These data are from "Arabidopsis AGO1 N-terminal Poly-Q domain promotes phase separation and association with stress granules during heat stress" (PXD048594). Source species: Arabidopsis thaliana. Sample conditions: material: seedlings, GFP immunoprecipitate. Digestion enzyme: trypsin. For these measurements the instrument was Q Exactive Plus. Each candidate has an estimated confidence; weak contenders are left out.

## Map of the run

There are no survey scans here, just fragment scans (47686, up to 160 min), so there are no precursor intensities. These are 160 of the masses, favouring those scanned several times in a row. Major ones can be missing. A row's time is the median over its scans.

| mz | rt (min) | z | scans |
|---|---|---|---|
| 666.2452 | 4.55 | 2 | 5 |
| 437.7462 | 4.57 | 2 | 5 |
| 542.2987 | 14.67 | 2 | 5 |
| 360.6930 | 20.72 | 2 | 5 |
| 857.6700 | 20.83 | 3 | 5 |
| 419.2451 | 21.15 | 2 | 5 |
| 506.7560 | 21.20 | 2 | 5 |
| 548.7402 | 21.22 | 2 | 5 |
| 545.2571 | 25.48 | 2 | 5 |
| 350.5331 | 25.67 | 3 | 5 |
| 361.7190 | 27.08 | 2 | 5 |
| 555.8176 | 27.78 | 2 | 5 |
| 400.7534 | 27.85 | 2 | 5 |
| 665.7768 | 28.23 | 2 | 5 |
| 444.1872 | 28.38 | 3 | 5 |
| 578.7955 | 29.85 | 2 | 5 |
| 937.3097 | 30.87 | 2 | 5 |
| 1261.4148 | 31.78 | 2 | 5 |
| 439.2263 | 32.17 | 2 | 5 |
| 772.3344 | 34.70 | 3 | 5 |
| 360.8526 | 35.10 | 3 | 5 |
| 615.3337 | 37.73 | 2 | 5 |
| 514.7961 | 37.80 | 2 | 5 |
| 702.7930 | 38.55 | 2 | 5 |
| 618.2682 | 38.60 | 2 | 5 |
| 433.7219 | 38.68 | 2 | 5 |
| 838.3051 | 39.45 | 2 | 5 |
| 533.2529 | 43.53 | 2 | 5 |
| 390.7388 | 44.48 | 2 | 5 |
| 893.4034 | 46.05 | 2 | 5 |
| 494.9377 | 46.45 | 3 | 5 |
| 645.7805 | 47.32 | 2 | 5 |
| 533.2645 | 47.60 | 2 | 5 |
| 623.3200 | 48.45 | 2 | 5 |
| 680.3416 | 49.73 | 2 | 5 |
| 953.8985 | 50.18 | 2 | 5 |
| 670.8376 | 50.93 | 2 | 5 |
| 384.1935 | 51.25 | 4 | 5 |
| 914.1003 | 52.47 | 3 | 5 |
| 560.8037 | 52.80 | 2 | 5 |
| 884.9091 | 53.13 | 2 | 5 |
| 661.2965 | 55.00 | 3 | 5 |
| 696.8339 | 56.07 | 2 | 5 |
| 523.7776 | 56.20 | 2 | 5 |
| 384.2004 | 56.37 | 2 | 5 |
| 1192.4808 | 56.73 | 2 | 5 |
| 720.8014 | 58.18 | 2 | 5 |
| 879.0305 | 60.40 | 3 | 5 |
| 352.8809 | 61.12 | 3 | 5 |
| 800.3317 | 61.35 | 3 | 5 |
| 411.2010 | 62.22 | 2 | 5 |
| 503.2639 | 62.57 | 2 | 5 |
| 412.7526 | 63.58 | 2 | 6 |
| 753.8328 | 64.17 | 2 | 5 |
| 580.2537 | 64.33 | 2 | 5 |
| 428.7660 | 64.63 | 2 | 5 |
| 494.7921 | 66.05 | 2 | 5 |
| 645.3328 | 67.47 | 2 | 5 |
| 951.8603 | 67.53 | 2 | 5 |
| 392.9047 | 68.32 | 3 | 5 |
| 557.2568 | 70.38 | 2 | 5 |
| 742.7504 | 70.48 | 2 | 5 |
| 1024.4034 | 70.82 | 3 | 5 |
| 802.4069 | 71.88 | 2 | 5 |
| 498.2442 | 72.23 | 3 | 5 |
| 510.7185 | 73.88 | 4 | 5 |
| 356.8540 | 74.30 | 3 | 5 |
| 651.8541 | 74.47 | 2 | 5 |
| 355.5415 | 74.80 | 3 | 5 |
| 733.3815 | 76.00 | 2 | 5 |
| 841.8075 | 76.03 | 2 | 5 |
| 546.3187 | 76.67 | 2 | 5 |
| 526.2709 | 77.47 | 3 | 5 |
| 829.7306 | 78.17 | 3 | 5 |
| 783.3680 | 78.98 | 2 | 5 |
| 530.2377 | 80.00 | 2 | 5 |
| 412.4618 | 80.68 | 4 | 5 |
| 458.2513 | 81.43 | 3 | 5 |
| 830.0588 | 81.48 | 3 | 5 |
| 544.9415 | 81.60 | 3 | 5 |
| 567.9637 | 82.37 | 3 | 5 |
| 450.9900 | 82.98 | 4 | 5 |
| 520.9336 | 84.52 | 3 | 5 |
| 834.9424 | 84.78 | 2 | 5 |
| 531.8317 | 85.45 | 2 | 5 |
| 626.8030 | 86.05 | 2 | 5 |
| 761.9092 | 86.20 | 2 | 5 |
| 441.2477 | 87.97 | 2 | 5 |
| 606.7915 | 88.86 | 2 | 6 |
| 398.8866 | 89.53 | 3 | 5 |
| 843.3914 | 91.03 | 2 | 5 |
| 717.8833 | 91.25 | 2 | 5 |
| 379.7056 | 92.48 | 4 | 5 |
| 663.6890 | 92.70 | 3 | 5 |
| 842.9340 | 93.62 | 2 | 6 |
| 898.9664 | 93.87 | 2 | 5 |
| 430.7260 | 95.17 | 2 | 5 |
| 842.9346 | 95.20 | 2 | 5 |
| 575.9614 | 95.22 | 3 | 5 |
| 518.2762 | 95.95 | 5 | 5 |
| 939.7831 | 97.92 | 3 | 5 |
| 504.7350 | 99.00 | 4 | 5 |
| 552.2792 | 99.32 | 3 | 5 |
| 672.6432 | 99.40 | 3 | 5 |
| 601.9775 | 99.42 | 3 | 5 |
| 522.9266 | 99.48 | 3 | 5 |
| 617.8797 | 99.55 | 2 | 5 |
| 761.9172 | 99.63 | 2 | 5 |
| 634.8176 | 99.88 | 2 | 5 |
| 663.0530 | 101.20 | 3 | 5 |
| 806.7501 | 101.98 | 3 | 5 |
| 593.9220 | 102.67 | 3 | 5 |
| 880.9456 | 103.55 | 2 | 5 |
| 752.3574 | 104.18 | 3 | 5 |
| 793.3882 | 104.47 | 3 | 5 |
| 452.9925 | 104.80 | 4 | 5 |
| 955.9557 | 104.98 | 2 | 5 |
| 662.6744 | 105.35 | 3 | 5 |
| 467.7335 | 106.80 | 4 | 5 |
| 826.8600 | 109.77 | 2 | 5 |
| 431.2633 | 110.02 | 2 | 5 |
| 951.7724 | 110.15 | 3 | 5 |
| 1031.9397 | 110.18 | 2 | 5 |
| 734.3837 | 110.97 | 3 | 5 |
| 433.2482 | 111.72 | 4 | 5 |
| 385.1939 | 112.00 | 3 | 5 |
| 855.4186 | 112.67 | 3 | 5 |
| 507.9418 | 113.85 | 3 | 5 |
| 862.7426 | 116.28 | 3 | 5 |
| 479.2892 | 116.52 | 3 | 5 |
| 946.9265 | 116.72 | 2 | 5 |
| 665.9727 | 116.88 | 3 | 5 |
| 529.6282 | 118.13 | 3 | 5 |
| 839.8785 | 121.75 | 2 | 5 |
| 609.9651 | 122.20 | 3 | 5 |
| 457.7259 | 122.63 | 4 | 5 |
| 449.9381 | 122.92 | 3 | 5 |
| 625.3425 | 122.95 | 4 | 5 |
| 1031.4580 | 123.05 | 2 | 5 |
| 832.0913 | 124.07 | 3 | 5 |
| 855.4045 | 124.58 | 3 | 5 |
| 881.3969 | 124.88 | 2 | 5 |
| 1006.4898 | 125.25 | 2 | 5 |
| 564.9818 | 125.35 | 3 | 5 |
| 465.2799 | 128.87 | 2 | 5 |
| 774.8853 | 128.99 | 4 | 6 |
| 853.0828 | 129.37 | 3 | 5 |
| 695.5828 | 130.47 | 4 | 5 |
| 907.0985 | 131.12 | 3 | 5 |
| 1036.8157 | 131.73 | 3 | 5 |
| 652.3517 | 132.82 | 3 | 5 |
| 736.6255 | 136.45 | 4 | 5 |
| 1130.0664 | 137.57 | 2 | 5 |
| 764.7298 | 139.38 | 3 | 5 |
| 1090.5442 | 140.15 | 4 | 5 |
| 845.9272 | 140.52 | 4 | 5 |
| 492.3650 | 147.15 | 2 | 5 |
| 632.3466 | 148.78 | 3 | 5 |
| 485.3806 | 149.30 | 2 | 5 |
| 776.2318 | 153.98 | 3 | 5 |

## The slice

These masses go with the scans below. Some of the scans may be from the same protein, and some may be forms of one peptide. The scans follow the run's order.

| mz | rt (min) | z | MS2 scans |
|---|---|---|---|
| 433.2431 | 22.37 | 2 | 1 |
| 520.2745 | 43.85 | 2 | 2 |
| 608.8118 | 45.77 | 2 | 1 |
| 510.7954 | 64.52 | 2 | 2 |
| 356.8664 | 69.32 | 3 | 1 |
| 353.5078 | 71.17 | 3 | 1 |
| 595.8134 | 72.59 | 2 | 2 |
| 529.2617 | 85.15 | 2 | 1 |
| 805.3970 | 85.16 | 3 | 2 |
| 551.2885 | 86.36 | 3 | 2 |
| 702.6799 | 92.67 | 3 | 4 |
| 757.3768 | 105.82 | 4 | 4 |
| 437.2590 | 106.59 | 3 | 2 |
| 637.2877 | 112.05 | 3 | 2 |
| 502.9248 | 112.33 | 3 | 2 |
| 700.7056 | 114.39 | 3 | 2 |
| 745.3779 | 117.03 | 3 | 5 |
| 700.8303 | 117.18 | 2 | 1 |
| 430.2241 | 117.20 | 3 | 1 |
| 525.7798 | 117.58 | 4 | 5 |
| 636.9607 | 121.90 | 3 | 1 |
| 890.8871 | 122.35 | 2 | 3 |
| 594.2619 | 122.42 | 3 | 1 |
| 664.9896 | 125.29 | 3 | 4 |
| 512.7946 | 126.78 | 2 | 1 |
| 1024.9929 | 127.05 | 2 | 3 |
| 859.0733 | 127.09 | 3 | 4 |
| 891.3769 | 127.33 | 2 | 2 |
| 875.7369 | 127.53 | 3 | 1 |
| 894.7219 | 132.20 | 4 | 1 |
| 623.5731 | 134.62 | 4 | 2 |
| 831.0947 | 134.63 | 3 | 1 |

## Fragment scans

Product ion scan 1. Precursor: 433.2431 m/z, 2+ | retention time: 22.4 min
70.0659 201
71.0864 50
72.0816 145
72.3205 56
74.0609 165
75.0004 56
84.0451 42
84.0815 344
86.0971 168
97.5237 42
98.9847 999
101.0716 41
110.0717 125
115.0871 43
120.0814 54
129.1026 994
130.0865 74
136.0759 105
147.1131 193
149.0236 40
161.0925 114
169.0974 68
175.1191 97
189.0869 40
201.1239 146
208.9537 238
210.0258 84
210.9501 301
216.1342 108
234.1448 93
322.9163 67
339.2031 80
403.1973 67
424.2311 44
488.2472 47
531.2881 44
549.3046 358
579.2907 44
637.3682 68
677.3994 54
Shortlist:
1) TSKPAFSK (99%)
Source protein: Adenylyl cyclase-associated protein (AT9943_LOCUS17501, A0A7G2F4Q9)
Marked peaks: 129.10 y1-H2O+; 549.30 y5+; 84.08 imm K-NH3; 70.07 imm P; 147.11 y1+; 74.06 a1+; 161.09 a2+; 216.13 y2-H2O+; 234.14 y2+; 339.20 y6++; 130.09 y1-NH3+; 403.20 PAFS internal; 677.40 y6+; 120.08 imm F; 531.29 y5-H2O+; 189.09 b2+

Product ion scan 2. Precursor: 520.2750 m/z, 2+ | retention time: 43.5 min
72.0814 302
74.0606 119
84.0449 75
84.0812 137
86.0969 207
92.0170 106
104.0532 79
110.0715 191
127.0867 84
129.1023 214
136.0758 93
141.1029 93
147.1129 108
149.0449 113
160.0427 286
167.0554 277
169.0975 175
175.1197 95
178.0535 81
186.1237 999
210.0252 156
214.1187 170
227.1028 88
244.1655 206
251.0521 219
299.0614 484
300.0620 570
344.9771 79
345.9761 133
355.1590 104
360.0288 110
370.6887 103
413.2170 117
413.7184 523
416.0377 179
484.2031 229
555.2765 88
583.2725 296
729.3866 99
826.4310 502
Shortlist:
1) NVPEQEVPK (99%)
Source protein: Dehydrin ERD14 (ERD14, P42763)
Marked peaks: 186.12 a2+; 413.72 y7++; 826.43 y7+; 72.08 imm V; 583.27 PEQEV internal; 484.20 PEQE internal; 129.10 y1-H2O+; 244.17 y2+; 214.12 b2+; 84.08 imm K-NH3; 147.11 y1+; 355.16 PEQ internal; 84.04 imm E-H2O

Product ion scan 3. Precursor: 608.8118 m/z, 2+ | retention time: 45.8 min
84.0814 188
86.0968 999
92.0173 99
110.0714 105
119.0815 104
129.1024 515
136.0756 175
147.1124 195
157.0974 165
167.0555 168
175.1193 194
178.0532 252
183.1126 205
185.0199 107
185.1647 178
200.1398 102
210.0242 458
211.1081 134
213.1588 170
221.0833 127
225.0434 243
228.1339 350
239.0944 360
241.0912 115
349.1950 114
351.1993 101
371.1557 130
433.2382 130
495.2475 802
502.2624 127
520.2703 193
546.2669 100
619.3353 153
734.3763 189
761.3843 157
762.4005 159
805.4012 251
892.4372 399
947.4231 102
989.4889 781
Shortlist:
1) LNPSADVSGQTK (99%)
Source protein: Trafficking protein particle complex subunit 13 (AN1_LOCUS11328, A0A654F2Y3)
Marked peaks: 86.10 imm L/I; 495.25 y10++; 989.49 y10+; 129.10 y1-H2O+; 892.44 y9+; 228.13 b2+; 805.40 y8+; 147.11 y1+; 520.27 y5+; 734.38 y7+; 84.08 imm K-NH3; 619.34 y6+; 211.11 b2-NH3+; 371.16 PSAD internal; 433.24 y4+; 502.26 y5-H2O+; 200.14 a2+

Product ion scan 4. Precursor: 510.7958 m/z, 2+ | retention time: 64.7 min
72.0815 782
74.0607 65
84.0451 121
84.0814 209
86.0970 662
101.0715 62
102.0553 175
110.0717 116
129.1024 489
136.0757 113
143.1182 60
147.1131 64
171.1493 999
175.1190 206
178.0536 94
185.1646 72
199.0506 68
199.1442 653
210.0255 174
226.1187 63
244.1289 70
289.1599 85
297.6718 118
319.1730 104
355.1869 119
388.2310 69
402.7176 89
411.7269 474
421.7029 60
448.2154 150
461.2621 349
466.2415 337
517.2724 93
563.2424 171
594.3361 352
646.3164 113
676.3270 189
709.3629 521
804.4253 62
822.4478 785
Shortlist:
1) VVLDKFSGR (99%)
Source protein: Glycine-rich RNA-binding protein RZ1A (RZ1A, Q9LIN3)
Marked peaks: 171.15 a2+; 822.45 y7+; 72.08 imm V; 86.10 imm L/I; 199.14 b2+; 709.36 y6+; 411.73 y7++; 594.34 y5+; 461.26 y8++; 466.24 y4+; 84.08 imm K-NH3; 175.12 y1+; 355.19 y6++; 297.67 y5++; 319.17 y3+; 402.72 y7-H2O++; 289.16 y5-NH3++; 244.13 DK internal

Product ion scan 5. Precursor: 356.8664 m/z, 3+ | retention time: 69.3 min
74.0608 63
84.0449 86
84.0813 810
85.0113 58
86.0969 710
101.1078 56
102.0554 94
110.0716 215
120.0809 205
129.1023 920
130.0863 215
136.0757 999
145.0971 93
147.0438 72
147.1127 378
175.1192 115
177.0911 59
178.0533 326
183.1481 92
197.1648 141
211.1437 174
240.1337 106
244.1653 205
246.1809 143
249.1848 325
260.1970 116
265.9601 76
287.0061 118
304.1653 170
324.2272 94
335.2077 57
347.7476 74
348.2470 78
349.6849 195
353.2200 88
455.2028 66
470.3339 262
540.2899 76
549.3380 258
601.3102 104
Shortlist:
1) EKLPGYHPK (99%)
Source protein: Dehydrin ERD14 (ERD14, P42763)
Marked peaks: 136.08 imm Y; 129.10 y1-H2O+; 84.08 imm K-NH3; 86.10 imm L/I; 147.11 y1+; 110.07 imm H; 130.09 y1-NH3+; 244.17 y2+; 349.68 y6++; 240.13 b2-H2O+; 601.31 y5+; 102.06 a1+; 353.22 b3-H2O+; 84.04 imm E-H2O; 455.20 PGYH internal; 74.06 y1++; 101.11 imm K

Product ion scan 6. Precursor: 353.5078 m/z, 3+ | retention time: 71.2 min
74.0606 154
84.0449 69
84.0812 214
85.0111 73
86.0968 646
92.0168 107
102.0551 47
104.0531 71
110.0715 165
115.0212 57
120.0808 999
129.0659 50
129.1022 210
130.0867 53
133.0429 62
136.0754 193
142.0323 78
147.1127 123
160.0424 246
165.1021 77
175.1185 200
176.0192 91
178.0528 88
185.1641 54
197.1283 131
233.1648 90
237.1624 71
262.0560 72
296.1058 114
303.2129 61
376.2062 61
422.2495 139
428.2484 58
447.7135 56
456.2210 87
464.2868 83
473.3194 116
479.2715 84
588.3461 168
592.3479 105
Shortlist:
1) FC(+57.02)YDGLKR (99%)
Source protein: NADH dehydrogenase [ubiquinone] iron-sulfur protein 1, mitochondrial (EMB1467, Q9FGI6)
Marked peaks: 120.08 imm F; 86.10 imm L/I; 84.08 imm K-NH3; 175.12 y1+; 136.08 imm Y; 588.35 y5+; 473.32 y4+; 456.22 y7++; 237.16 y4++; 133.04 imm C(cam); 376.21 y6++; 303.21 y2+; 447.71 y7-NH3++

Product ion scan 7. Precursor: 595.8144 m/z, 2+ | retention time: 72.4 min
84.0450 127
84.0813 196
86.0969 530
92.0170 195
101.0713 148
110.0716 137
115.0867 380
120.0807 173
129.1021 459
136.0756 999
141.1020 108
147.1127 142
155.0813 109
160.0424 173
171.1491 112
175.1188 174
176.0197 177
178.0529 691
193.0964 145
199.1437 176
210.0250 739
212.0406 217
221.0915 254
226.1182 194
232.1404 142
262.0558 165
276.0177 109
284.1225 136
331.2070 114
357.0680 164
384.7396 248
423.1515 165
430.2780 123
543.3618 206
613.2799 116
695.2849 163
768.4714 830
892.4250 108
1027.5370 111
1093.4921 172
Shortlist:
1) YGSDPQLVVGR (99%)
Source protein: Enhancer of mRNA-decapping protein 4 (VCS, Q9LTT8)
Marked peaks: 136.08 imm Y; 768.47 y7+; 86.10 imm L/I; 221.09 b2+; 384.74 y7++; 543.36 y5+; 226.12 PQ internal; 199.14 VV internal; 175.12 y1+; 423.15 b4+; 101.07 imm Q; 193.10 a2+; 232.14 y2+; 84.05 imm Q-NH3; 430.28 y4+; 331.21 y3+; 171.15 VV-CO internal

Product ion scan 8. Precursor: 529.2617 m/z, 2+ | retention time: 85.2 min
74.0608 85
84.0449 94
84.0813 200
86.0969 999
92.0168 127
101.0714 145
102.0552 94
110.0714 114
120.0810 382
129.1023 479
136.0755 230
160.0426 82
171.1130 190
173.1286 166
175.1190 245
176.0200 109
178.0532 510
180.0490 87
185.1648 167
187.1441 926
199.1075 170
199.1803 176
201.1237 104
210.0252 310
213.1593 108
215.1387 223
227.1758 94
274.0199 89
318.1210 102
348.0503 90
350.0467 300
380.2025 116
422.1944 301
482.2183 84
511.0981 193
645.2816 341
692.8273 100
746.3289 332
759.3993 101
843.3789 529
Shortlist:
1) TLPTYFC(+57.02)R (99%)
Source protein: Protein yippee-like At4g27740 (At4g27740, Q2V3E2)
Marked peaks: 86.10 imm L/I; 187.14 a2+; 843.38 y6+; 120.08 imm F; 645.28 y4+; 746.33 y5+; 422.19 y6++; 175.12 y1+; 136.08 imm Y; 215.14 b2+; 171.11 PT-CO internal; 199.11 PT internal; 318.12 y2-NH3+; 74.06 a1+; 482.22 y3+

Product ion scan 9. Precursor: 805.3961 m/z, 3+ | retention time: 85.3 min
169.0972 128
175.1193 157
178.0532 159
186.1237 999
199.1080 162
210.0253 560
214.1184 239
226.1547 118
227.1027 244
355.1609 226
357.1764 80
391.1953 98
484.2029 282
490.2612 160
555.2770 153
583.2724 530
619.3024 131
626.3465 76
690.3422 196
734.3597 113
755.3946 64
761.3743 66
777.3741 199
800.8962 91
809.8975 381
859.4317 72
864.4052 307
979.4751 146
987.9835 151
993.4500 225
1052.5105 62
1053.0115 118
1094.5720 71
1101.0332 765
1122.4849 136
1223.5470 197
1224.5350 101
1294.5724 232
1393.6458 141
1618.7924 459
Relative to scan 2, this peptide measures about 1374.63 Da heavier. Recurring here: that scan's b2+. Moved by the same mass, divided by the ion's charge: that scan's y2+ to 1618.79 (y15+ here), y7++ to 1101.03 (y20++ here).
Shortlist:
1) NVPEQEVPKVATEESSAEVTDR (99%)
Source protein: Dehydrin ERD14 (ERD14, P42763)
Marked peaks: 186.12 a2+; 1101.03 y20++; 583.27 PEQEV internal; 1618.79 y15+; 809.90 y15++; 864.41 y8+; 484.20 PEQE internal; 227.10 PE internal; 214.12 b2+; 1294.57 y12+; 355.16 PEQ internal; 993.45 y9+; 777.37 y7+; 1223.55 y11+; 690.34 y6+; 199.11 PE-CO internal; 490.26 y4+; 175.12 y1+; 987.98 y18++; 979.48 y18-NH3++; 1393.65 y13+; 1122.48 y10+; 619.30 y5+; 226.15 PK internal; 1053.01 y19++ M+1; 734.36 y20+++; 391.20 y3+; 800.90 y15-H2O++; 357.18 QEV internal; 626.35 PKVATE internal; 859.43 y16++; 761.37 y14++; 1052.51 y19++

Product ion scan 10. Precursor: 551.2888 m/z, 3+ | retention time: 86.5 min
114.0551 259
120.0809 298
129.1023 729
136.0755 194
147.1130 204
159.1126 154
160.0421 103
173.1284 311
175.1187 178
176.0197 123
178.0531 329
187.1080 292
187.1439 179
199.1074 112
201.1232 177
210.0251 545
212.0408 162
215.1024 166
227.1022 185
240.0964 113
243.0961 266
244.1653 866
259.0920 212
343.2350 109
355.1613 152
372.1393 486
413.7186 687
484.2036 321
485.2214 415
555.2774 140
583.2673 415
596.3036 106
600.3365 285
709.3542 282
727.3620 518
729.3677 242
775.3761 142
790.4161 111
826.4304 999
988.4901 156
Against scan 2, this peptide measures about 612.31 Da heavier. Shared peaks include that scan's y1+ and y2+. Moved by the same mass: scan 2's b2+ to 826.43 (b7+ here).
Shortlist:
1) (+42.01)-AEEIKNVPEQEVPK (99%)
Source protein: Dehydrin ERD14 (ERD14, P42763)
Marked peaks: 826.43 b7+; 244.17 y2+; 129.10 y1-H2O+; 413.72 b7++; 727.36 b6+; 372.14 b3+; 485.22 b4+; 484.20 PEQE internal; 600.34 y5+; 709.35 b6-H2O+; 243.10 b2+; 114.06 b1+; 259.09 EE internal; 147.11 y1+; 227.10 PE internal; 215.10 a2+; 355.16 PEQ internal; 199.11 PE-CO internal; 343.24 y3+

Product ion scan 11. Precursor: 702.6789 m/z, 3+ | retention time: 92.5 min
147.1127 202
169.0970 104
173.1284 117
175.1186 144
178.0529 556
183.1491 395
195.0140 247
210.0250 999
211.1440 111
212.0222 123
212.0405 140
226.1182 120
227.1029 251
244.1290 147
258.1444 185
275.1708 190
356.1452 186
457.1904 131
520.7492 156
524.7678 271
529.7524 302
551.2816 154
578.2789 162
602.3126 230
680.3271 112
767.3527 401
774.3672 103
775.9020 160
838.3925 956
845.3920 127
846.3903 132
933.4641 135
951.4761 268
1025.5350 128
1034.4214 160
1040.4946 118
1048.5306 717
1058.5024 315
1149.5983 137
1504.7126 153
Shortlist:
1) KDETKPEETPIASEFEQK (99%)
Source protein: Dehydrin ERD14 (ERD14, P42763)
Marked peaks: 838.39 y7+; 1048.53 y9+; 767.35 y6+; 183.15 PI-CO internal; 1058.50 b9+; 529.75 b9++; 524.77 y9++; 951.48 y8+; 227.10 b2-NH3+; 602.31 b5+; 147.11 y1+; 275.17 y2+; 356.15 b3-NH3+; 258.14 y2-NH3+; 578.28 b10++; 520.75 b9-H2O++; 551.28 y4+; 1504.71 y13+; 244.13 b2+; 933.46 y8-H2O+; 457.19 b4-NH3+; 226.12 b2-H2O+; 1040.49 b9-H2O+; 680.33 y5+; 211.14 PI internal

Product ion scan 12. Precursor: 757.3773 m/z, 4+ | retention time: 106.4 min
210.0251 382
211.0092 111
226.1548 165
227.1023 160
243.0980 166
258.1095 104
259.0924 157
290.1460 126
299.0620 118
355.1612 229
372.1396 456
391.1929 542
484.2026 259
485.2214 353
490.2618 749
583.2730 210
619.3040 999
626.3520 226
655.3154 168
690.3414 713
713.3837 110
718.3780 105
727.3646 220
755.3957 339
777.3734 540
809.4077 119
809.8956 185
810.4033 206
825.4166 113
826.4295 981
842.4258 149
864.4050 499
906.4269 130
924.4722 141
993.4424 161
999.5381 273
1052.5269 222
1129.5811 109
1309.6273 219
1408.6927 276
Compared with scan 10, this peptide measures about 1374.64 Da heavier. Shared peaks include scan 10's b2+, b3+, b4+, b6+ and b7+.
Shortlist:
1) (+42.01)-AEEIKNVPEQEVPKVATEESSAEVTDR (99%)
Source protein: Dehydrin ERD14 (ERD14, P42763)
Marked peaks: 619.30 y5+; 826.43 b7+; 490.26 y4+; 690.34 y6+; 391.19 y3+; 777.37 y7+; 864.41 y8+; 372.14 b3+; 485.22 b4+; 1408.69 b12+; 484.20 PEQE internal; 355.16 PEQ internal; 626.35 PKVATE internal; 1052.53 b9+; 727.36 b6+; 1309.63 b11+; 583.27 PEQEV internal; 810.40 y15++ M+1; 809.90 y15++; 655.32 b11++; 243.10 b2+; 226.15 PK internal; 993.44 y9+; 227.10 PE internal; 259.09 EE internal; 290.15 y2+; 809.41 b7-NH3+; 258.11 EQ internal

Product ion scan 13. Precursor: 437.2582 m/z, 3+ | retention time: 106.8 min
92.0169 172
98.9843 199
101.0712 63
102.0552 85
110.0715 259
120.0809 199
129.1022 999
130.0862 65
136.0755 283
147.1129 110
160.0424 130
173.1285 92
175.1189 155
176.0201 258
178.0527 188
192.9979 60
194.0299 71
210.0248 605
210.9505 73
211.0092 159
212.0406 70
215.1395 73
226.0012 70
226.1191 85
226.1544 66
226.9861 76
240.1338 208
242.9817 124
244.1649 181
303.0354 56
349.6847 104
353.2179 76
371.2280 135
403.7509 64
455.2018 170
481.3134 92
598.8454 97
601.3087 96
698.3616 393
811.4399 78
Relative to scan 5, this peptide measures about 241.18 Da heavier. The peaks in common include scan 5's y1+, y2+, y5+ and y6++.
Shortlist:
1) IKEKLPGYHPK (99%)
Source protein: Dehydrin ERD14 (ERD14, P42763)
Marked peaks: 129.10 y1-H2O+; 698.36 y6+; 136.08 imm Y; 110.07 imm H; 244.16 y2+; 455.20 PGYH internal; 371.23 b3+; 147.11 y1+; 349.68 y6++; 598.85 y10++; 601.31 y5+; 481.31 b4-H2O+; 102.06 imm E; 811.44 y7+; 353.22 b3-H2O+; 226.15 y2-H2O+; 130.09 y1-NH3+

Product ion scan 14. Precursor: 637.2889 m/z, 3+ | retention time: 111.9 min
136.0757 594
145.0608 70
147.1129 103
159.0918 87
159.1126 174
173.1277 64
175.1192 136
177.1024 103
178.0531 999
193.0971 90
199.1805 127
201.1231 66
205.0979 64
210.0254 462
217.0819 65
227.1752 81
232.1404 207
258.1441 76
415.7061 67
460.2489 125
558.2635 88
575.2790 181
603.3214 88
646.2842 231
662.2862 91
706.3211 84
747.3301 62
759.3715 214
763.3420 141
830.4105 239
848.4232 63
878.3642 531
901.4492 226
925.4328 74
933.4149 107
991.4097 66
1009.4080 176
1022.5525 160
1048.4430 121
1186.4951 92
Shortlist:
1) KAMDEAIAAMN(+0.98)GMDLDGR (99%)
Source protein: Glycine-rich RNA-binding protein RZ1A (RZ1A, Q9LIN3)
Marked peaks: 878.36 y8+; 830.41 b8+; 646.28 b6+; 901.45 b9+; 759.37 b7+; 232.14 y2+; 575.28 y5+; 1009.41 y9+; 763.34 y7+; 175.12 y1+; 460.25 y4+; 706.32 y6+; 415.71 b8++; 991.41 y9-H2O+

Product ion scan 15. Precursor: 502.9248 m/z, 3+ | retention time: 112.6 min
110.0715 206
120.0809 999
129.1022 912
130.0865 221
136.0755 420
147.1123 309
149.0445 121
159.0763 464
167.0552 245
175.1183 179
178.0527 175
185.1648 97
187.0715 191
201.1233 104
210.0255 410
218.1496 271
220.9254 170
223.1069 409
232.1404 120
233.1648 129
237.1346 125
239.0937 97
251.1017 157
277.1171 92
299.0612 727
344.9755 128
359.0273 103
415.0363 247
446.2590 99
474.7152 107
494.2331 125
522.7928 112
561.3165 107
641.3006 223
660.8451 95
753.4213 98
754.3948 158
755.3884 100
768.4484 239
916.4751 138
Shortlist:
1) DAFEKYGHLVEAK (99%)
Source protein: Glycine-rich RNA-binding protein RZ1A (RZ1A, Q9LIN3)
Marked peaks: 120.08 imm F; 129.10 y1-H2O+; 159.08 a2+; 136.08 imm Y; 147.11 y1+; 218.15 y2+; 130.09 y1-NH3+; 110.07 imm H; 187.07 b2+; 916.48 y8+; 522.79 y9++; 474.72 b8++; 201.12 y2-NH3+; 446.26 y4+; 753.42 y7+; 660.85 y11++; 277.12 FE internal

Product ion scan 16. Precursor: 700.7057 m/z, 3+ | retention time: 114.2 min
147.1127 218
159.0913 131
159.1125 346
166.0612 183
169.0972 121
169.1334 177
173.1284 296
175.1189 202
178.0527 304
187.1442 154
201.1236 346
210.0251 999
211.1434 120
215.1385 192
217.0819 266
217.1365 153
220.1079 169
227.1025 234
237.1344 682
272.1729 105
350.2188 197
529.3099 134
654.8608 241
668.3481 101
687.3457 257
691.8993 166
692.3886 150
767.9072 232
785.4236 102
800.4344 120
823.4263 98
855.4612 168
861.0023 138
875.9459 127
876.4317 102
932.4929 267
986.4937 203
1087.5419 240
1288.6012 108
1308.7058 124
Shortlist:
1) VHISEPEPEVKHESLLEK (90%)
Source protein: Dehydrin ERD14 (ERD14, P42763)
Marked peaks: 237.13 b2+; 932.49 y16++; 654.86 y11++; 767.91 y13++; 147.11 y1+; 350.22 b3+; 855.46 y7+; 875.95 y15++; 1308.71 y11+; 823.43 y14-H2O++

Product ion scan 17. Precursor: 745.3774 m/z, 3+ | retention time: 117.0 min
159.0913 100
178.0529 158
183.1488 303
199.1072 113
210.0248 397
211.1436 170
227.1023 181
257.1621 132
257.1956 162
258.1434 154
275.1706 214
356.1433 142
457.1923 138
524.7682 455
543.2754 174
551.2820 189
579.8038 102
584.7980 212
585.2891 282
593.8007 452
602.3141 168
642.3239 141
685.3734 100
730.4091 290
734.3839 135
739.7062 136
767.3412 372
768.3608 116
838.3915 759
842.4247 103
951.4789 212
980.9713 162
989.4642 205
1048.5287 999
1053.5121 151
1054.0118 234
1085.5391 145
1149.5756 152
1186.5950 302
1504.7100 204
Against scan 11, this peptide measures about 128.10 Da heavier. Shared peaks include scan 11's y2+, y4+, y7+, y8+, y9+, y9++ and y13+. Shifted by that mass, divided by the ion's charge: scan 11's b5+ to 730.41 (b6+ here), b9+ to 1186.60 (b10+ here), b9++ to 593.80 (b10++ here), b10++ to 642.32 (b11++ here).
Shortlist:
1) KKDETKPEETPIASEFEQK (99%)
Source protein: Dehydrin ERD14 (ERD14, P42763)
Marked peaks: 1048.53 y9+; 838.39 y7+; 524.77 y9++; 593.80 b10++; 183.15 PI-CO internal; 1186.60 b10+; 730.41 b6+; 585.29 b5-NH3+; 1054.01 y18++ M+1; 275.17 y2+; 951.48 y8+; 584.80 b10-H2O++; 989.46 y17++; 1504.71 y13+; 551.28 y4+; 227.10 PE internal; 543.28 b9++; 211.14 PI internal; 602.31 b5+; 257.20 b2+; 258.14 y2-NH3+; 1149.58 y10+; 1053.51 y18++; 1085.54 b9+; 356.14 PEE internal; 642.32 b11++; 457.19 PEET internal; 739.71 precursor-NH3+++; 734.38 b13++; 257.16 y2-H2O+; 199.11 TP internal; 842.42 b15++

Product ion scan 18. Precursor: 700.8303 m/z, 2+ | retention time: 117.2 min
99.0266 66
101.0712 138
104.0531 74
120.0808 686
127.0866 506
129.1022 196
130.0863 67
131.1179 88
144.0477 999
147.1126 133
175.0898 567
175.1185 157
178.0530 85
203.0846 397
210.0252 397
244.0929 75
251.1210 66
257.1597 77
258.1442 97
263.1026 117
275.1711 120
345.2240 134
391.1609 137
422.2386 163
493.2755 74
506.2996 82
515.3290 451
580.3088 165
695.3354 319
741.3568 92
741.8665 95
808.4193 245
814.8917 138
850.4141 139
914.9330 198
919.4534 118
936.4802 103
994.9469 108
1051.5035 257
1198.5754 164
Shortlist:
1) AMFDQIDSAFQK (99%)
Source protein: Enhancer of mRNA-decapping protein 4 (VCS, Q9LTT8)
Marked peaks: 120.08 imm F; 175.09 a2+; 203.08 b2+; 695.34 y6+; 1051.50 y9+; 808.42 y7+; 129.10 y1-H2O+; 580.31 y5+; 1198.58 y10+; 422.24 y3+; 101.07 imm Q; 391.16 FDQ internal; 147.11 y1+; 275.17 y2+; 919.45 y8-NH3+; 263.10 FD internal; 936.48 y8+; 258.14 y2-NH3+; 257.16 y2-H2O+; 244.09 DQ internal; 493.28 y4+; 104.05 imm M; 130.09 y1-NH3+

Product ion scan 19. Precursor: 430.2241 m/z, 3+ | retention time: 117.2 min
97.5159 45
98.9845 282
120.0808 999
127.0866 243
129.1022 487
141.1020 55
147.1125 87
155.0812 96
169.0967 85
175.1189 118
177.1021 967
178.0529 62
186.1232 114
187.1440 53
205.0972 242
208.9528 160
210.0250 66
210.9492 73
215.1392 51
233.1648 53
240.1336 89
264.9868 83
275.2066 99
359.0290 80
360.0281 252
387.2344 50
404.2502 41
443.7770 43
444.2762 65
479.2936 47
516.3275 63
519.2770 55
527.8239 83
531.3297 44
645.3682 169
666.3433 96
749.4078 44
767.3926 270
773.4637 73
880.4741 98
Shortlist:
1) GFGFITFDEKK (99%)
Source protein: Glycine-rich RNA-binding protein RZ1A (RZ1A, Q9LIN3)
Marked peaks: 120.08 imm F; 177.10 a2+; 129.10 y1-H2O+; 767.39 y6+; 205.10 b2+; 275.21 y2+; 880.47 y7+; 666.34 y5+; 147.11 y1+; 519.28 y4+; 187.14 IT-CO internal; 215.14 IT internal; 404.25 y3+

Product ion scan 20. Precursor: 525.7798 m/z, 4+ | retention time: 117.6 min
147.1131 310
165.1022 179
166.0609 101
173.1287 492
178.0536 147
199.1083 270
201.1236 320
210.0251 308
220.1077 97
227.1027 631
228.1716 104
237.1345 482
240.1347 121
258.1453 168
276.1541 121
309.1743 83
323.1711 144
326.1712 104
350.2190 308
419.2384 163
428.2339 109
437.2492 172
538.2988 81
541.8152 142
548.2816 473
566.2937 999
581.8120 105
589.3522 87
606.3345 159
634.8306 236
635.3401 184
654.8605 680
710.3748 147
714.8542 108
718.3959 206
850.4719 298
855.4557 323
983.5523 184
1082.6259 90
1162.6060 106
Same neutral mass as scan 16, in a different charge state, but 3 min later. The peaks in common include scan 16's b2+, b3+, y1+, y7+ and y11++.
Shortlist:
1) VHISEPEPEVKHESLLEK (99%)
Source protein: Dehydrin ERD14 (ERD14, P42763)
Marked peaks: 566.29 b5+; 654.86 y11++; 227.10 EP internal; 173.13 IS-CO internal; 237.13 b2+; 548.28 b5-H2O+; 855.46 y7+; 201.12 IS internal; 147.11 y1+; 350.22 b3+; 199.11 EP-CO internal; 718.40 y6+; 983.55 y8+; 437.25 b4+; 258.15 y2-H2O+; 419.24 b4-H2O+; 606.33 y10++; 710.37 y12-H2O++; 323.17 b6-H2O++; 541.82 y9++; 276.15 y2+; 428.23 y7++; 228.17 VK internal; 326.17 PEV internal; 1082.63 y9+; 589.35 y5+; 538.30 a5+

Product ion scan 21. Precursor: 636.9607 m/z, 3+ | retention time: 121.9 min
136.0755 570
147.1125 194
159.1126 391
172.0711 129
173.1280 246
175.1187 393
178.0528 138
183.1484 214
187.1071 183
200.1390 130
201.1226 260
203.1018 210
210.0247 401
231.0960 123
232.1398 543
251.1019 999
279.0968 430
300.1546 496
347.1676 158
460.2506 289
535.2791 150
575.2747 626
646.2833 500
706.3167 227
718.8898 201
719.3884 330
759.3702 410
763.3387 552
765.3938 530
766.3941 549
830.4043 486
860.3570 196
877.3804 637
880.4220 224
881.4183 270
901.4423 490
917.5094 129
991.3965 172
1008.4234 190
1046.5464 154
Relative to scan 14, the neutral mass is about 0.98 Da lighter. Recurring here: scan 14's b8+, b9+, y1+, y2+, y4+, y5+, y6+ and y7+. Shifted by that mass: that scan's y8+ to 877.38, y9+ to 1008.42.
Shortlist:
1) KAMDEAIAAMNGMDLDGR (99%)
Source protein: Glycine-rich RNA-binding protein RZ1A (RZ1A, Q9LIN3)
Marked peaks: 877.38 y8+; 575.27 y5+; 763.34 y7+; 232.14 y2+; 646.28 b6+; 901.44 b9+; 830.40 b8+; 759.37 b7+; 175.12 y1+; 460.25 y4+; 706.32 y6+; 860.36 y8-NH3+; 1008.42 y9+; 991.40 y9-NH3+; 347.17 y3+; 200.14 b2+; 172.07 NG internal

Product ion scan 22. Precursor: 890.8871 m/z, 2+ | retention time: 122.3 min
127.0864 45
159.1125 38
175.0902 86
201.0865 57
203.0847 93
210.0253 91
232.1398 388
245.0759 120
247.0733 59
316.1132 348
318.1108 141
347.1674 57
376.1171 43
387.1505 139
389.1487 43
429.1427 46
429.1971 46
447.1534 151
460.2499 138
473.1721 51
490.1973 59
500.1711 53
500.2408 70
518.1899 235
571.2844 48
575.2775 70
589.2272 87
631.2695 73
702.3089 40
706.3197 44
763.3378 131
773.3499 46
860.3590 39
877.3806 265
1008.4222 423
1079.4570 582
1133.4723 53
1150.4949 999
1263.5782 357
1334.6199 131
Against scan 21, the neutral mass is about 128.10 Da lighter. Recurring here: scan 21's y2+, y3+, y4+, y5+, y6+, y7+, y8+ and y9+. Moved by the same mass: scan 21's b6+ to 518.19 (b5+ here), b7+ to 631.27 (b6+ here), b8+ to 702.31 (b7+ here), b9+ to 773.35 (b8+ here).
Shortlist:
1) AMDEAIAAMNGMDLDGR (99%)
Source protein: Glycine-rich RNA-binding protein RZ1A (RZ1A, Q9LIN3)
Marked peaks: 1150.49 y11+; 1079.46 y10+; 1008.42 y9+; 232.14 y2+; 1263.58 y12+; 316.11 DEA internal; 877.38 y8+; 518.19 b5+; 447.15 b4+; 318.11 b3+; 460.25 y4+; 763.34 y7+; 1334.62 y13+; 245.08 DE internal; 203.08 b2+; 175.09 a2+; 631.27 b6+; 575.28 y5+; 490.20 a5+; 247.07 MD internal; 201.09 EA internal; 347.17 y3+; 1133.47 y11-NH3+; 773.35 b8+; 429.20 DEAI internal; 429.14 b4-H2O+; 706.32 y6+; 376.12 MDE internal; 702.31 b7+; 860.36 y8-NH3+

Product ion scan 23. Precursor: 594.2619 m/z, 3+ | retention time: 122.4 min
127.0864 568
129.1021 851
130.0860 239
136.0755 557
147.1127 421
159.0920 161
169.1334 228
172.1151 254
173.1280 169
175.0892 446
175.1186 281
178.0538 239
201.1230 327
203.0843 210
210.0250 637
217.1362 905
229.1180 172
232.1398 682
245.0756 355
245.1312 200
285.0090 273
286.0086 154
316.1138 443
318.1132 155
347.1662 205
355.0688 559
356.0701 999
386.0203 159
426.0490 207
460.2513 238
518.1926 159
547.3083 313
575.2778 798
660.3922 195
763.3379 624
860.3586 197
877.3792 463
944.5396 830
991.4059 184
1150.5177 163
Same neutral mass as scan 22, in a different charge state and at about the same time. Recurring here: that scan's b3+, b5+, y2+, y3+, y4+, y5+, y7+ and y8+.
Shortlist:
1) AMDEAIAAMNGMDLDGR (99%)
Source protein: Glycine-rich RNA-binding protein RZ1A (RZ1A, Q9LIN3)
Marked peaks: 575.28 y5+; 232.14 y2+; 763.34 y7+; 877.38 y8+; 175.09 a2+; 316.11 DEA internal; 175.12 y1+; 460.25 y4+; 203.08 b2+; 347.17 y3+; 860.36 y8-NH3+; 518.19 b5+; 318.11 b3+

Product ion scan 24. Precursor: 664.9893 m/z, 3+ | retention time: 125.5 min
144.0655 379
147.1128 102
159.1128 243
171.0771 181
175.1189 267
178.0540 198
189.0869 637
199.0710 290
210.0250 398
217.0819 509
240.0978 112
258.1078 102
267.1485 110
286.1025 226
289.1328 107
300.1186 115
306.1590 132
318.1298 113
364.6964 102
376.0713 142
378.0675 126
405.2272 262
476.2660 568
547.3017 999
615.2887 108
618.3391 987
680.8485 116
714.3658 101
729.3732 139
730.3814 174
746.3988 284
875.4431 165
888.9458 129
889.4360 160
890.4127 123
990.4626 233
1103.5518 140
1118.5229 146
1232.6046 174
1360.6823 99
Shortlist:
1) DTSTEVKELDEQAAAVMR (99%)
Source protein: AT4g32260/F10M6_100 (PDE334, Q42139)
Marked peaks: 547.30 y5+; 618.34 y6+; 189.09 a2+; 476.27 y4+; 217.08 b2+; 199.07 b2-H2O+; 746.40 y7+; 175.12 y1+; 405.23 y3+; 990.46 y9+; 286.10 b3-H2O+; 1232.60 y11+; 730.38 y13++; 875.44 y8+; 1118.52 b10+; 1103.55 y10+; 729.37 y7-NH3+; 306.16 y2+; 888.95 y16++; 890.41 b8+; 680.85 y12++; 300.12 STE-H2O internal; 318.13 STE internal; 240.10 EQ-H2O internal; 289.13 y2-NH3+; 258.11 EQ internal; 1360.68 y12+

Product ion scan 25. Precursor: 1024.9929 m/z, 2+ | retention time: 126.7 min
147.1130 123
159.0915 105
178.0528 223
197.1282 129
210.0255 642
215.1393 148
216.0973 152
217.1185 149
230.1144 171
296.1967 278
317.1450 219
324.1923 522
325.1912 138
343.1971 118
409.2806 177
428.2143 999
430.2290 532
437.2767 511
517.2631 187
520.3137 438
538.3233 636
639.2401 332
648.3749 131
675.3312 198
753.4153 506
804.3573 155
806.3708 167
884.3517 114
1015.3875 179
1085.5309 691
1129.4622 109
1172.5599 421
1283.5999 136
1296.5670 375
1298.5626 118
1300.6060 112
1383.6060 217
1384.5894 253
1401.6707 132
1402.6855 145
Shortlist: no peptide assigned

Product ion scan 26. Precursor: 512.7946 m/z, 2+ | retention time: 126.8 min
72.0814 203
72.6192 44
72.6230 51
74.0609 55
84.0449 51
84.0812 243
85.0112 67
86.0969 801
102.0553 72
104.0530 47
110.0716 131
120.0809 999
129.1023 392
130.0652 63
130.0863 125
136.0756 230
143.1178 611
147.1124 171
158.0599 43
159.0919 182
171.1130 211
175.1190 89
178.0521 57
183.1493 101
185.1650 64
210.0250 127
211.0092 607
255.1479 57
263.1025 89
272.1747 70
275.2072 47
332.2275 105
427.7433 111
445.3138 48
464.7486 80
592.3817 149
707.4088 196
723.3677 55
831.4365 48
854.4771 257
Shortlist:
1) GLFDFLGKK (99%)
Source protein: Dehydrin ERD14 (ERD14, P42763) (or a close relative)
Marked peaks: 120.08 imm F; 86.10 imm L/I; 143.12 a2+; 129.10 y1-H2O+; 854.48 y7+; 84.08 imm K-NH3; 171.11 b2+; 707.41 y6+; 147.11 y1+; 592.38 y5+; 130.09 y1-NH3+; 427.74 y7++; 332.23 y3+; 263.10 FD internal; 445.31 y4+; 275.21 y2+

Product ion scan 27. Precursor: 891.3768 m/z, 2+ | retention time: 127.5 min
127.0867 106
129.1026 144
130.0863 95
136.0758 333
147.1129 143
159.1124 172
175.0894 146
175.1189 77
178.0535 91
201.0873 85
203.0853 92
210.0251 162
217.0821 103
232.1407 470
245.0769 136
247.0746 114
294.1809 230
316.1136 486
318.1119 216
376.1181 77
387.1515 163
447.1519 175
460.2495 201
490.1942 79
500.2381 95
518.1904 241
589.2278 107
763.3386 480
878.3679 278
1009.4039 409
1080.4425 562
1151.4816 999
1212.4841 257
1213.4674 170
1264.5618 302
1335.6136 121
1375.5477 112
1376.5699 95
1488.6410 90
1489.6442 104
Against scan 23, this peptide measures about 0.98 Da heavier. Shared peaks include that scan's b2+, b3+, b5+, y1+, y2+, y4+ and y7+. Shifted by that mass: scan 23's y8+ to 878.37.
Shortlist:
1) AMDEAIAAMN(+0.98)GMDLDGR (99%)
Source protein: Glycine-rich RNA-binding protein RZ1A (RZ1A, Q9LIN3)
Marked peaks: 1151.48 y11+; 1080.44 y10+; 316.11 DEA internal; 763.34 y7+; 232.14 y2+; 1009.40 y9+; 1264.56 y12+; 878.37 y8+; 518.19 b5+; 318.11 b3+; 460.25 y4+; 447.15 b4+; 175.09 a2+; 245.08 DE internal; 1335.61 y13+; 247.07 MD internal; 217.08 DE-CO internal; 203.09 b2+; 201.09 EA internal; 490.19 a5+; 175.12 y1+; 376.12 MDE internal

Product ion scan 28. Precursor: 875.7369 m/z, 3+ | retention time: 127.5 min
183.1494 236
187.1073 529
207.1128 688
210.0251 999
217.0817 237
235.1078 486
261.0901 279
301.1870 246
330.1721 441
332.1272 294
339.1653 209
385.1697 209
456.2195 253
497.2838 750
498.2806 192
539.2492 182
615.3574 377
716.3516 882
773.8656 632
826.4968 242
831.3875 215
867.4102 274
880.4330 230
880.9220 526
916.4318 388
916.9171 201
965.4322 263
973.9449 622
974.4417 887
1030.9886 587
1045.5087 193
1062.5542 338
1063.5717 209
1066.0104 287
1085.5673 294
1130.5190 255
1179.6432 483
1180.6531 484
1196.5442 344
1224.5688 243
Shortlist:
1) SFMEAIDAVDN(+0.98)GINRYDTDQPPR (90%)
Source protein: Metal-dependent protein hydrolase (MJC20.7, F4K000)
Marked peaks: 974.44 y17++ M+1; 716.35 y12++; 497.28 y4+; 207.11 a2+; 773.87 y13++; 973.94 y17++; 880.92 y15++; 235.11 b2+; 916.43 y16++; 332.13 MEA internal; 1066.01 y19++; 965.43 y17-NH3++; 1130.52 y20++; 831.39 y14++

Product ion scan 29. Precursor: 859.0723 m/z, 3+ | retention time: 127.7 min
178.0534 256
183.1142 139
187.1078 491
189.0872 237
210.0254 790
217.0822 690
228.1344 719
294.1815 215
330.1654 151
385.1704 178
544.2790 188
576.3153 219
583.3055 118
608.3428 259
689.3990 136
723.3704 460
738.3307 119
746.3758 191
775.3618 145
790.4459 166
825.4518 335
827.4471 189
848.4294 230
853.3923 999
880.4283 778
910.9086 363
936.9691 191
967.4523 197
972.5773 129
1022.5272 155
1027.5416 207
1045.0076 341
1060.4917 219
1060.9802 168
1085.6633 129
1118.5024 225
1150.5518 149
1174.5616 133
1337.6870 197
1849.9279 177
Shortlist:
1) LNLDWIDPDQSQEKENEAFQR (90%)
Source protein: Metal-dependent protein hydrolase (MJC20.7, F4K000)
Marked peaks: 853.39 y14++; 228.13 b2+; 910.91 y15++; 1060.49 y17++; 967.45 y16++; 1150.55 y9+

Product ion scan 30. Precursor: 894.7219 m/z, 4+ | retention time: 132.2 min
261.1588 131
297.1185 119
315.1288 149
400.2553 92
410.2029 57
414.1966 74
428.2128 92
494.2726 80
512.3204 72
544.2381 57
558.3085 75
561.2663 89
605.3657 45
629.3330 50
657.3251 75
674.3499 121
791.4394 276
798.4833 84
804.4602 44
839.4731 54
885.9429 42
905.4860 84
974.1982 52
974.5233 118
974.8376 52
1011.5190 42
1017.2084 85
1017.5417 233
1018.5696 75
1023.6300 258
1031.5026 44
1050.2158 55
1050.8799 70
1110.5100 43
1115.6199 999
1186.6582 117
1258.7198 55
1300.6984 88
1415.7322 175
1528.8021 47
Shortlist:
1) EANLVEGMSEPSGLKPTDLPSVDSVPKPSIIVNR (90%)
Source protein: Enhancer of mRNA-decapping protein 4 (VCS, Q9LTT8)
Marked peaks: 1023.63 y9+; 1017.54 y29+++ M+1; 315.13 b3+; 297.12 b3-H2O+; 428.21 b4+; 1017.21 y29+++; 798.48 y7+; 512.32 y9++; 410.20 b4-H2O+; 1050.22 y30+++; 1258.72 y24++; 839.47 y24+++; 974.20 y28+++; 605.37 y11++; 804.46 y15++

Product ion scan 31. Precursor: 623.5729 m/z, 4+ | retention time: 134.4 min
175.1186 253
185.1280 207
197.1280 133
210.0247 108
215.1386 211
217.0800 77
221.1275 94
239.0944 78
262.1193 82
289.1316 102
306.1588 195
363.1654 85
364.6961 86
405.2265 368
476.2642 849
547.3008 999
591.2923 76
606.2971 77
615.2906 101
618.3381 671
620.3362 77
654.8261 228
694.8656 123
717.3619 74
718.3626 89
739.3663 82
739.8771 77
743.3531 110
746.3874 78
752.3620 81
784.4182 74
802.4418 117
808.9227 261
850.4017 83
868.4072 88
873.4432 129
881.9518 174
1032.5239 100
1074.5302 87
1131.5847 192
Relative to scan 24, this peptide measures about 498.32 Da heavier. Recurring here: scan 24's y1+, y2+, y3+, y4+, y5+ and y6+.
Shortlist:
1) LASVKDTSTEVKELDEQAAAVMR (99%)
Source protein: AT4g32260/F10M6_100 (PDE334, Q42139)
Marked peaks: 547.30 y5+; 476.26 y4+; 618.34 y6+; 405.23 y3+; 808.92 b15++; 175.12 y1+; 185.13 b2+; 306.16 y2+; 1131.58 b11+; 873.44 b16++; 694.87 b13++; 289.13 y2-NH3+; 1032.52 b10+; 217.08 DT internal; 784.42 b8-H2O+

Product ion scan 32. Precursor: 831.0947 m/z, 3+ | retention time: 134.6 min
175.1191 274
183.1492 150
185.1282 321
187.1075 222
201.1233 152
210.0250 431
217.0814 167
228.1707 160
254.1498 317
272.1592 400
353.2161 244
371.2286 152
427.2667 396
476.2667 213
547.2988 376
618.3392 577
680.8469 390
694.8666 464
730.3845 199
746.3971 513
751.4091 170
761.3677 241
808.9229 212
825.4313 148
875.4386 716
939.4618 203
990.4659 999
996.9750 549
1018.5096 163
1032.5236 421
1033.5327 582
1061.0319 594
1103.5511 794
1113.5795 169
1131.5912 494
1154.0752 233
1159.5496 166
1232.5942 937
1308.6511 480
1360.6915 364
The same neutral mass as scan 31, in a different charge state and at about the same time. Recurring here: that scan's b10+, b11+, b13++, b15++, y1+, y4+, y5+ and y6+.
Shortlist:
1) LASVKDTSTEVKELDEQAAAVMR (99%)
Source protein: AT4g32260/F10M6_100 (PDE334, Q42139)
Marked peaks: 990.47 y9+; 1232.59 y11+; 1103.55 y10+; 875.44 y8+; 1061.03 y19++; 618.34 y6+; 996.98 y18++; 746.40 y7+; 1131.59 b11+; 694.87 b13++; 1032.52 b10+; 272.16 b3+; 680.85 y12++; 547.30 y5+; 1360.69 y12+; 185.13 b2+; 254.15 b3-H2O+; 175.12 y1+; 353.22 b4-H2O+; 1154.08 y21++; 187.11 SV internal; 476.27 y4+; 808.92 b15++; 939.46 y17++; 730.38 y13++; 751.41 b14++; 1113.58 b11-H2O+; 217.08 DT internal; 228.17 VK internal; 371.23 b4+

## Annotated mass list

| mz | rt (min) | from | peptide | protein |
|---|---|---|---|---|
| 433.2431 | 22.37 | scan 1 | TSKPAFSK | Adenylyl cyclase-associated protein (A0A7G2F4Q9) |
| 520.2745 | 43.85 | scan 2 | NVPEQEVPK | ERD14 |
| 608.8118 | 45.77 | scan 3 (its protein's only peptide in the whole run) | LNPSADVSGQTK | Trafficking protein particle complex subunit 13 (A0A654F2Y3) (rests on one peptide) |
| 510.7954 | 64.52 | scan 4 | VVLDKFSGR | RZ1A |
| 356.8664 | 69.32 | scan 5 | EKLPGYHPK | ERD14 |
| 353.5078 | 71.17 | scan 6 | FC(+57.02)YDGLKR | EMB1467 |
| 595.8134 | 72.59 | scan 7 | YGSDPQLVVGR | VCS |
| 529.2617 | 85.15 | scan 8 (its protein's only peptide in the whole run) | TLPTYFC(+57.02)R | At4g27740 (rests on one peptide) |
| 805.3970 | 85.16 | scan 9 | NVPEQEVPKVATEESSAEVTDR | ERD14 |
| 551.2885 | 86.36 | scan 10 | (+42.01)-AEEIKNVPEQEVPK | ERD14 |
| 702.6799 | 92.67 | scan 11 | KDETKPEETPIASEFEQK | ERD14 |
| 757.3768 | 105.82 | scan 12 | (+42.01)-AEEIKNVPEQEVPKVATEESSAEVTDR | ERD14 |
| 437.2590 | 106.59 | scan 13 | IKEKLPGYHPK | ERD14 |
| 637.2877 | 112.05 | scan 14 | KAMDEAIAAMN(+0.98)GMDLDGR | RZ1A |
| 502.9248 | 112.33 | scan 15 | DAFEKYGHLVEAK | RZ1A |
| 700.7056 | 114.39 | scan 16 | VHISEPEPEVKHESLLEK | ERD14 |
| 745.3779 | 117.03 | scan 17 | KKDETKPEETPIASEFEQK | ERD14 |
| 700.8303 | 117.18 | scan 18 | AMFDQIDSAFQK | VCS |
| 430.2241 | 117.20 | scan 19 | GFGFITFDEKK | RZ1A |
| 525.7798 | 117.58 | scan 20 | VHISEPEPEVKHESLLEK | ERD14 |
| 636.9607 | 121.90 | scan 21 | KAMDEAIAAMNGMDLDGR | RZ1A |
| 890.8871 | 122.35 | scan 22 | AMDEAIAAMNGMDLDGR | RZ1A |
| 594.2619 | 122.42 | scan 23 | AMDEAIAAMNGMDLDGR | RZ1A |
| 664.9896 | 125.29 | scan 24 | DTSTEVKELDEQAAAVMR | PDE334 |
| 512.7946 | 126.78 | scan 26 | GLFDFLGKK | ERD14 (or a close relative) |
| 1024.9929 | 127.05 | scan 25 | unknown | - |
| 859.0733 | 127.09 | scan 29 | LNLDWIDPDQSQEKENEAFQR | MJC20.7 |
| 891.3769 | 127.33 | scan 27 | AMDEAIAAMN(+0.98)GMDLDGR | RZ1A |
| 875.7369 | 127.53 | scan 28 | SFMEAIDAVDN(+0.98)GINRYDTDQPPR | MJC20.7 |
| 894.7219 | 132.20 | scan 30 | EANLVEGMSEPSGLKPTDLPSVDSVPKPSIIVNR | VCS |
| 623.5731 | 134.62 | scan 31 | LASVKDTSTEVKELDEQAAAVMR | PDE334 |
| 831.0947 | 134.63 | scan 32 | LASVKDTSTEVKELDEQAAAVMR | PDE334 |

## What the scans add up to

- Scans 2, 5, 9, 10, 11, 12, 13, 16, 17, 20 and 26: 10 peptides of Dehydrin ERD14 (ERD14, P42763). These scans cover residues 2-73 and 164-174 of its 185 residues. 1 of the peptides could also come from a close relative.
- Scans 4, 14, 15, 19, 21, 22, 23 and 27: 5 peptides of Glycine-rich RNA-binding protein RZ1A (RZ1A, Q9LIN3). These scans cover residues 25-46 and 49-76 of its 245 residues.
- Scans 7, 18 and 30: 3 peptides of Enhancer of mRNA-decapping protein 4 (VCS, Q9LTT8). These scans cover residues 192-202, 576-609 and 1112-1123 of its 1344 residues.
- Scans 24, 31 and 32: 2 peptides of AT4g32260/F10M6_100 (PDE334, Q42139). These scans cover residues 125-147 of its 219 residues.
- Scans 28 and 29: 2 peptides of Metal-dependent protein hydrolase (MJC20.7, F4K000). These scans cover residues 168-190 and 204-224 of its 373 residues.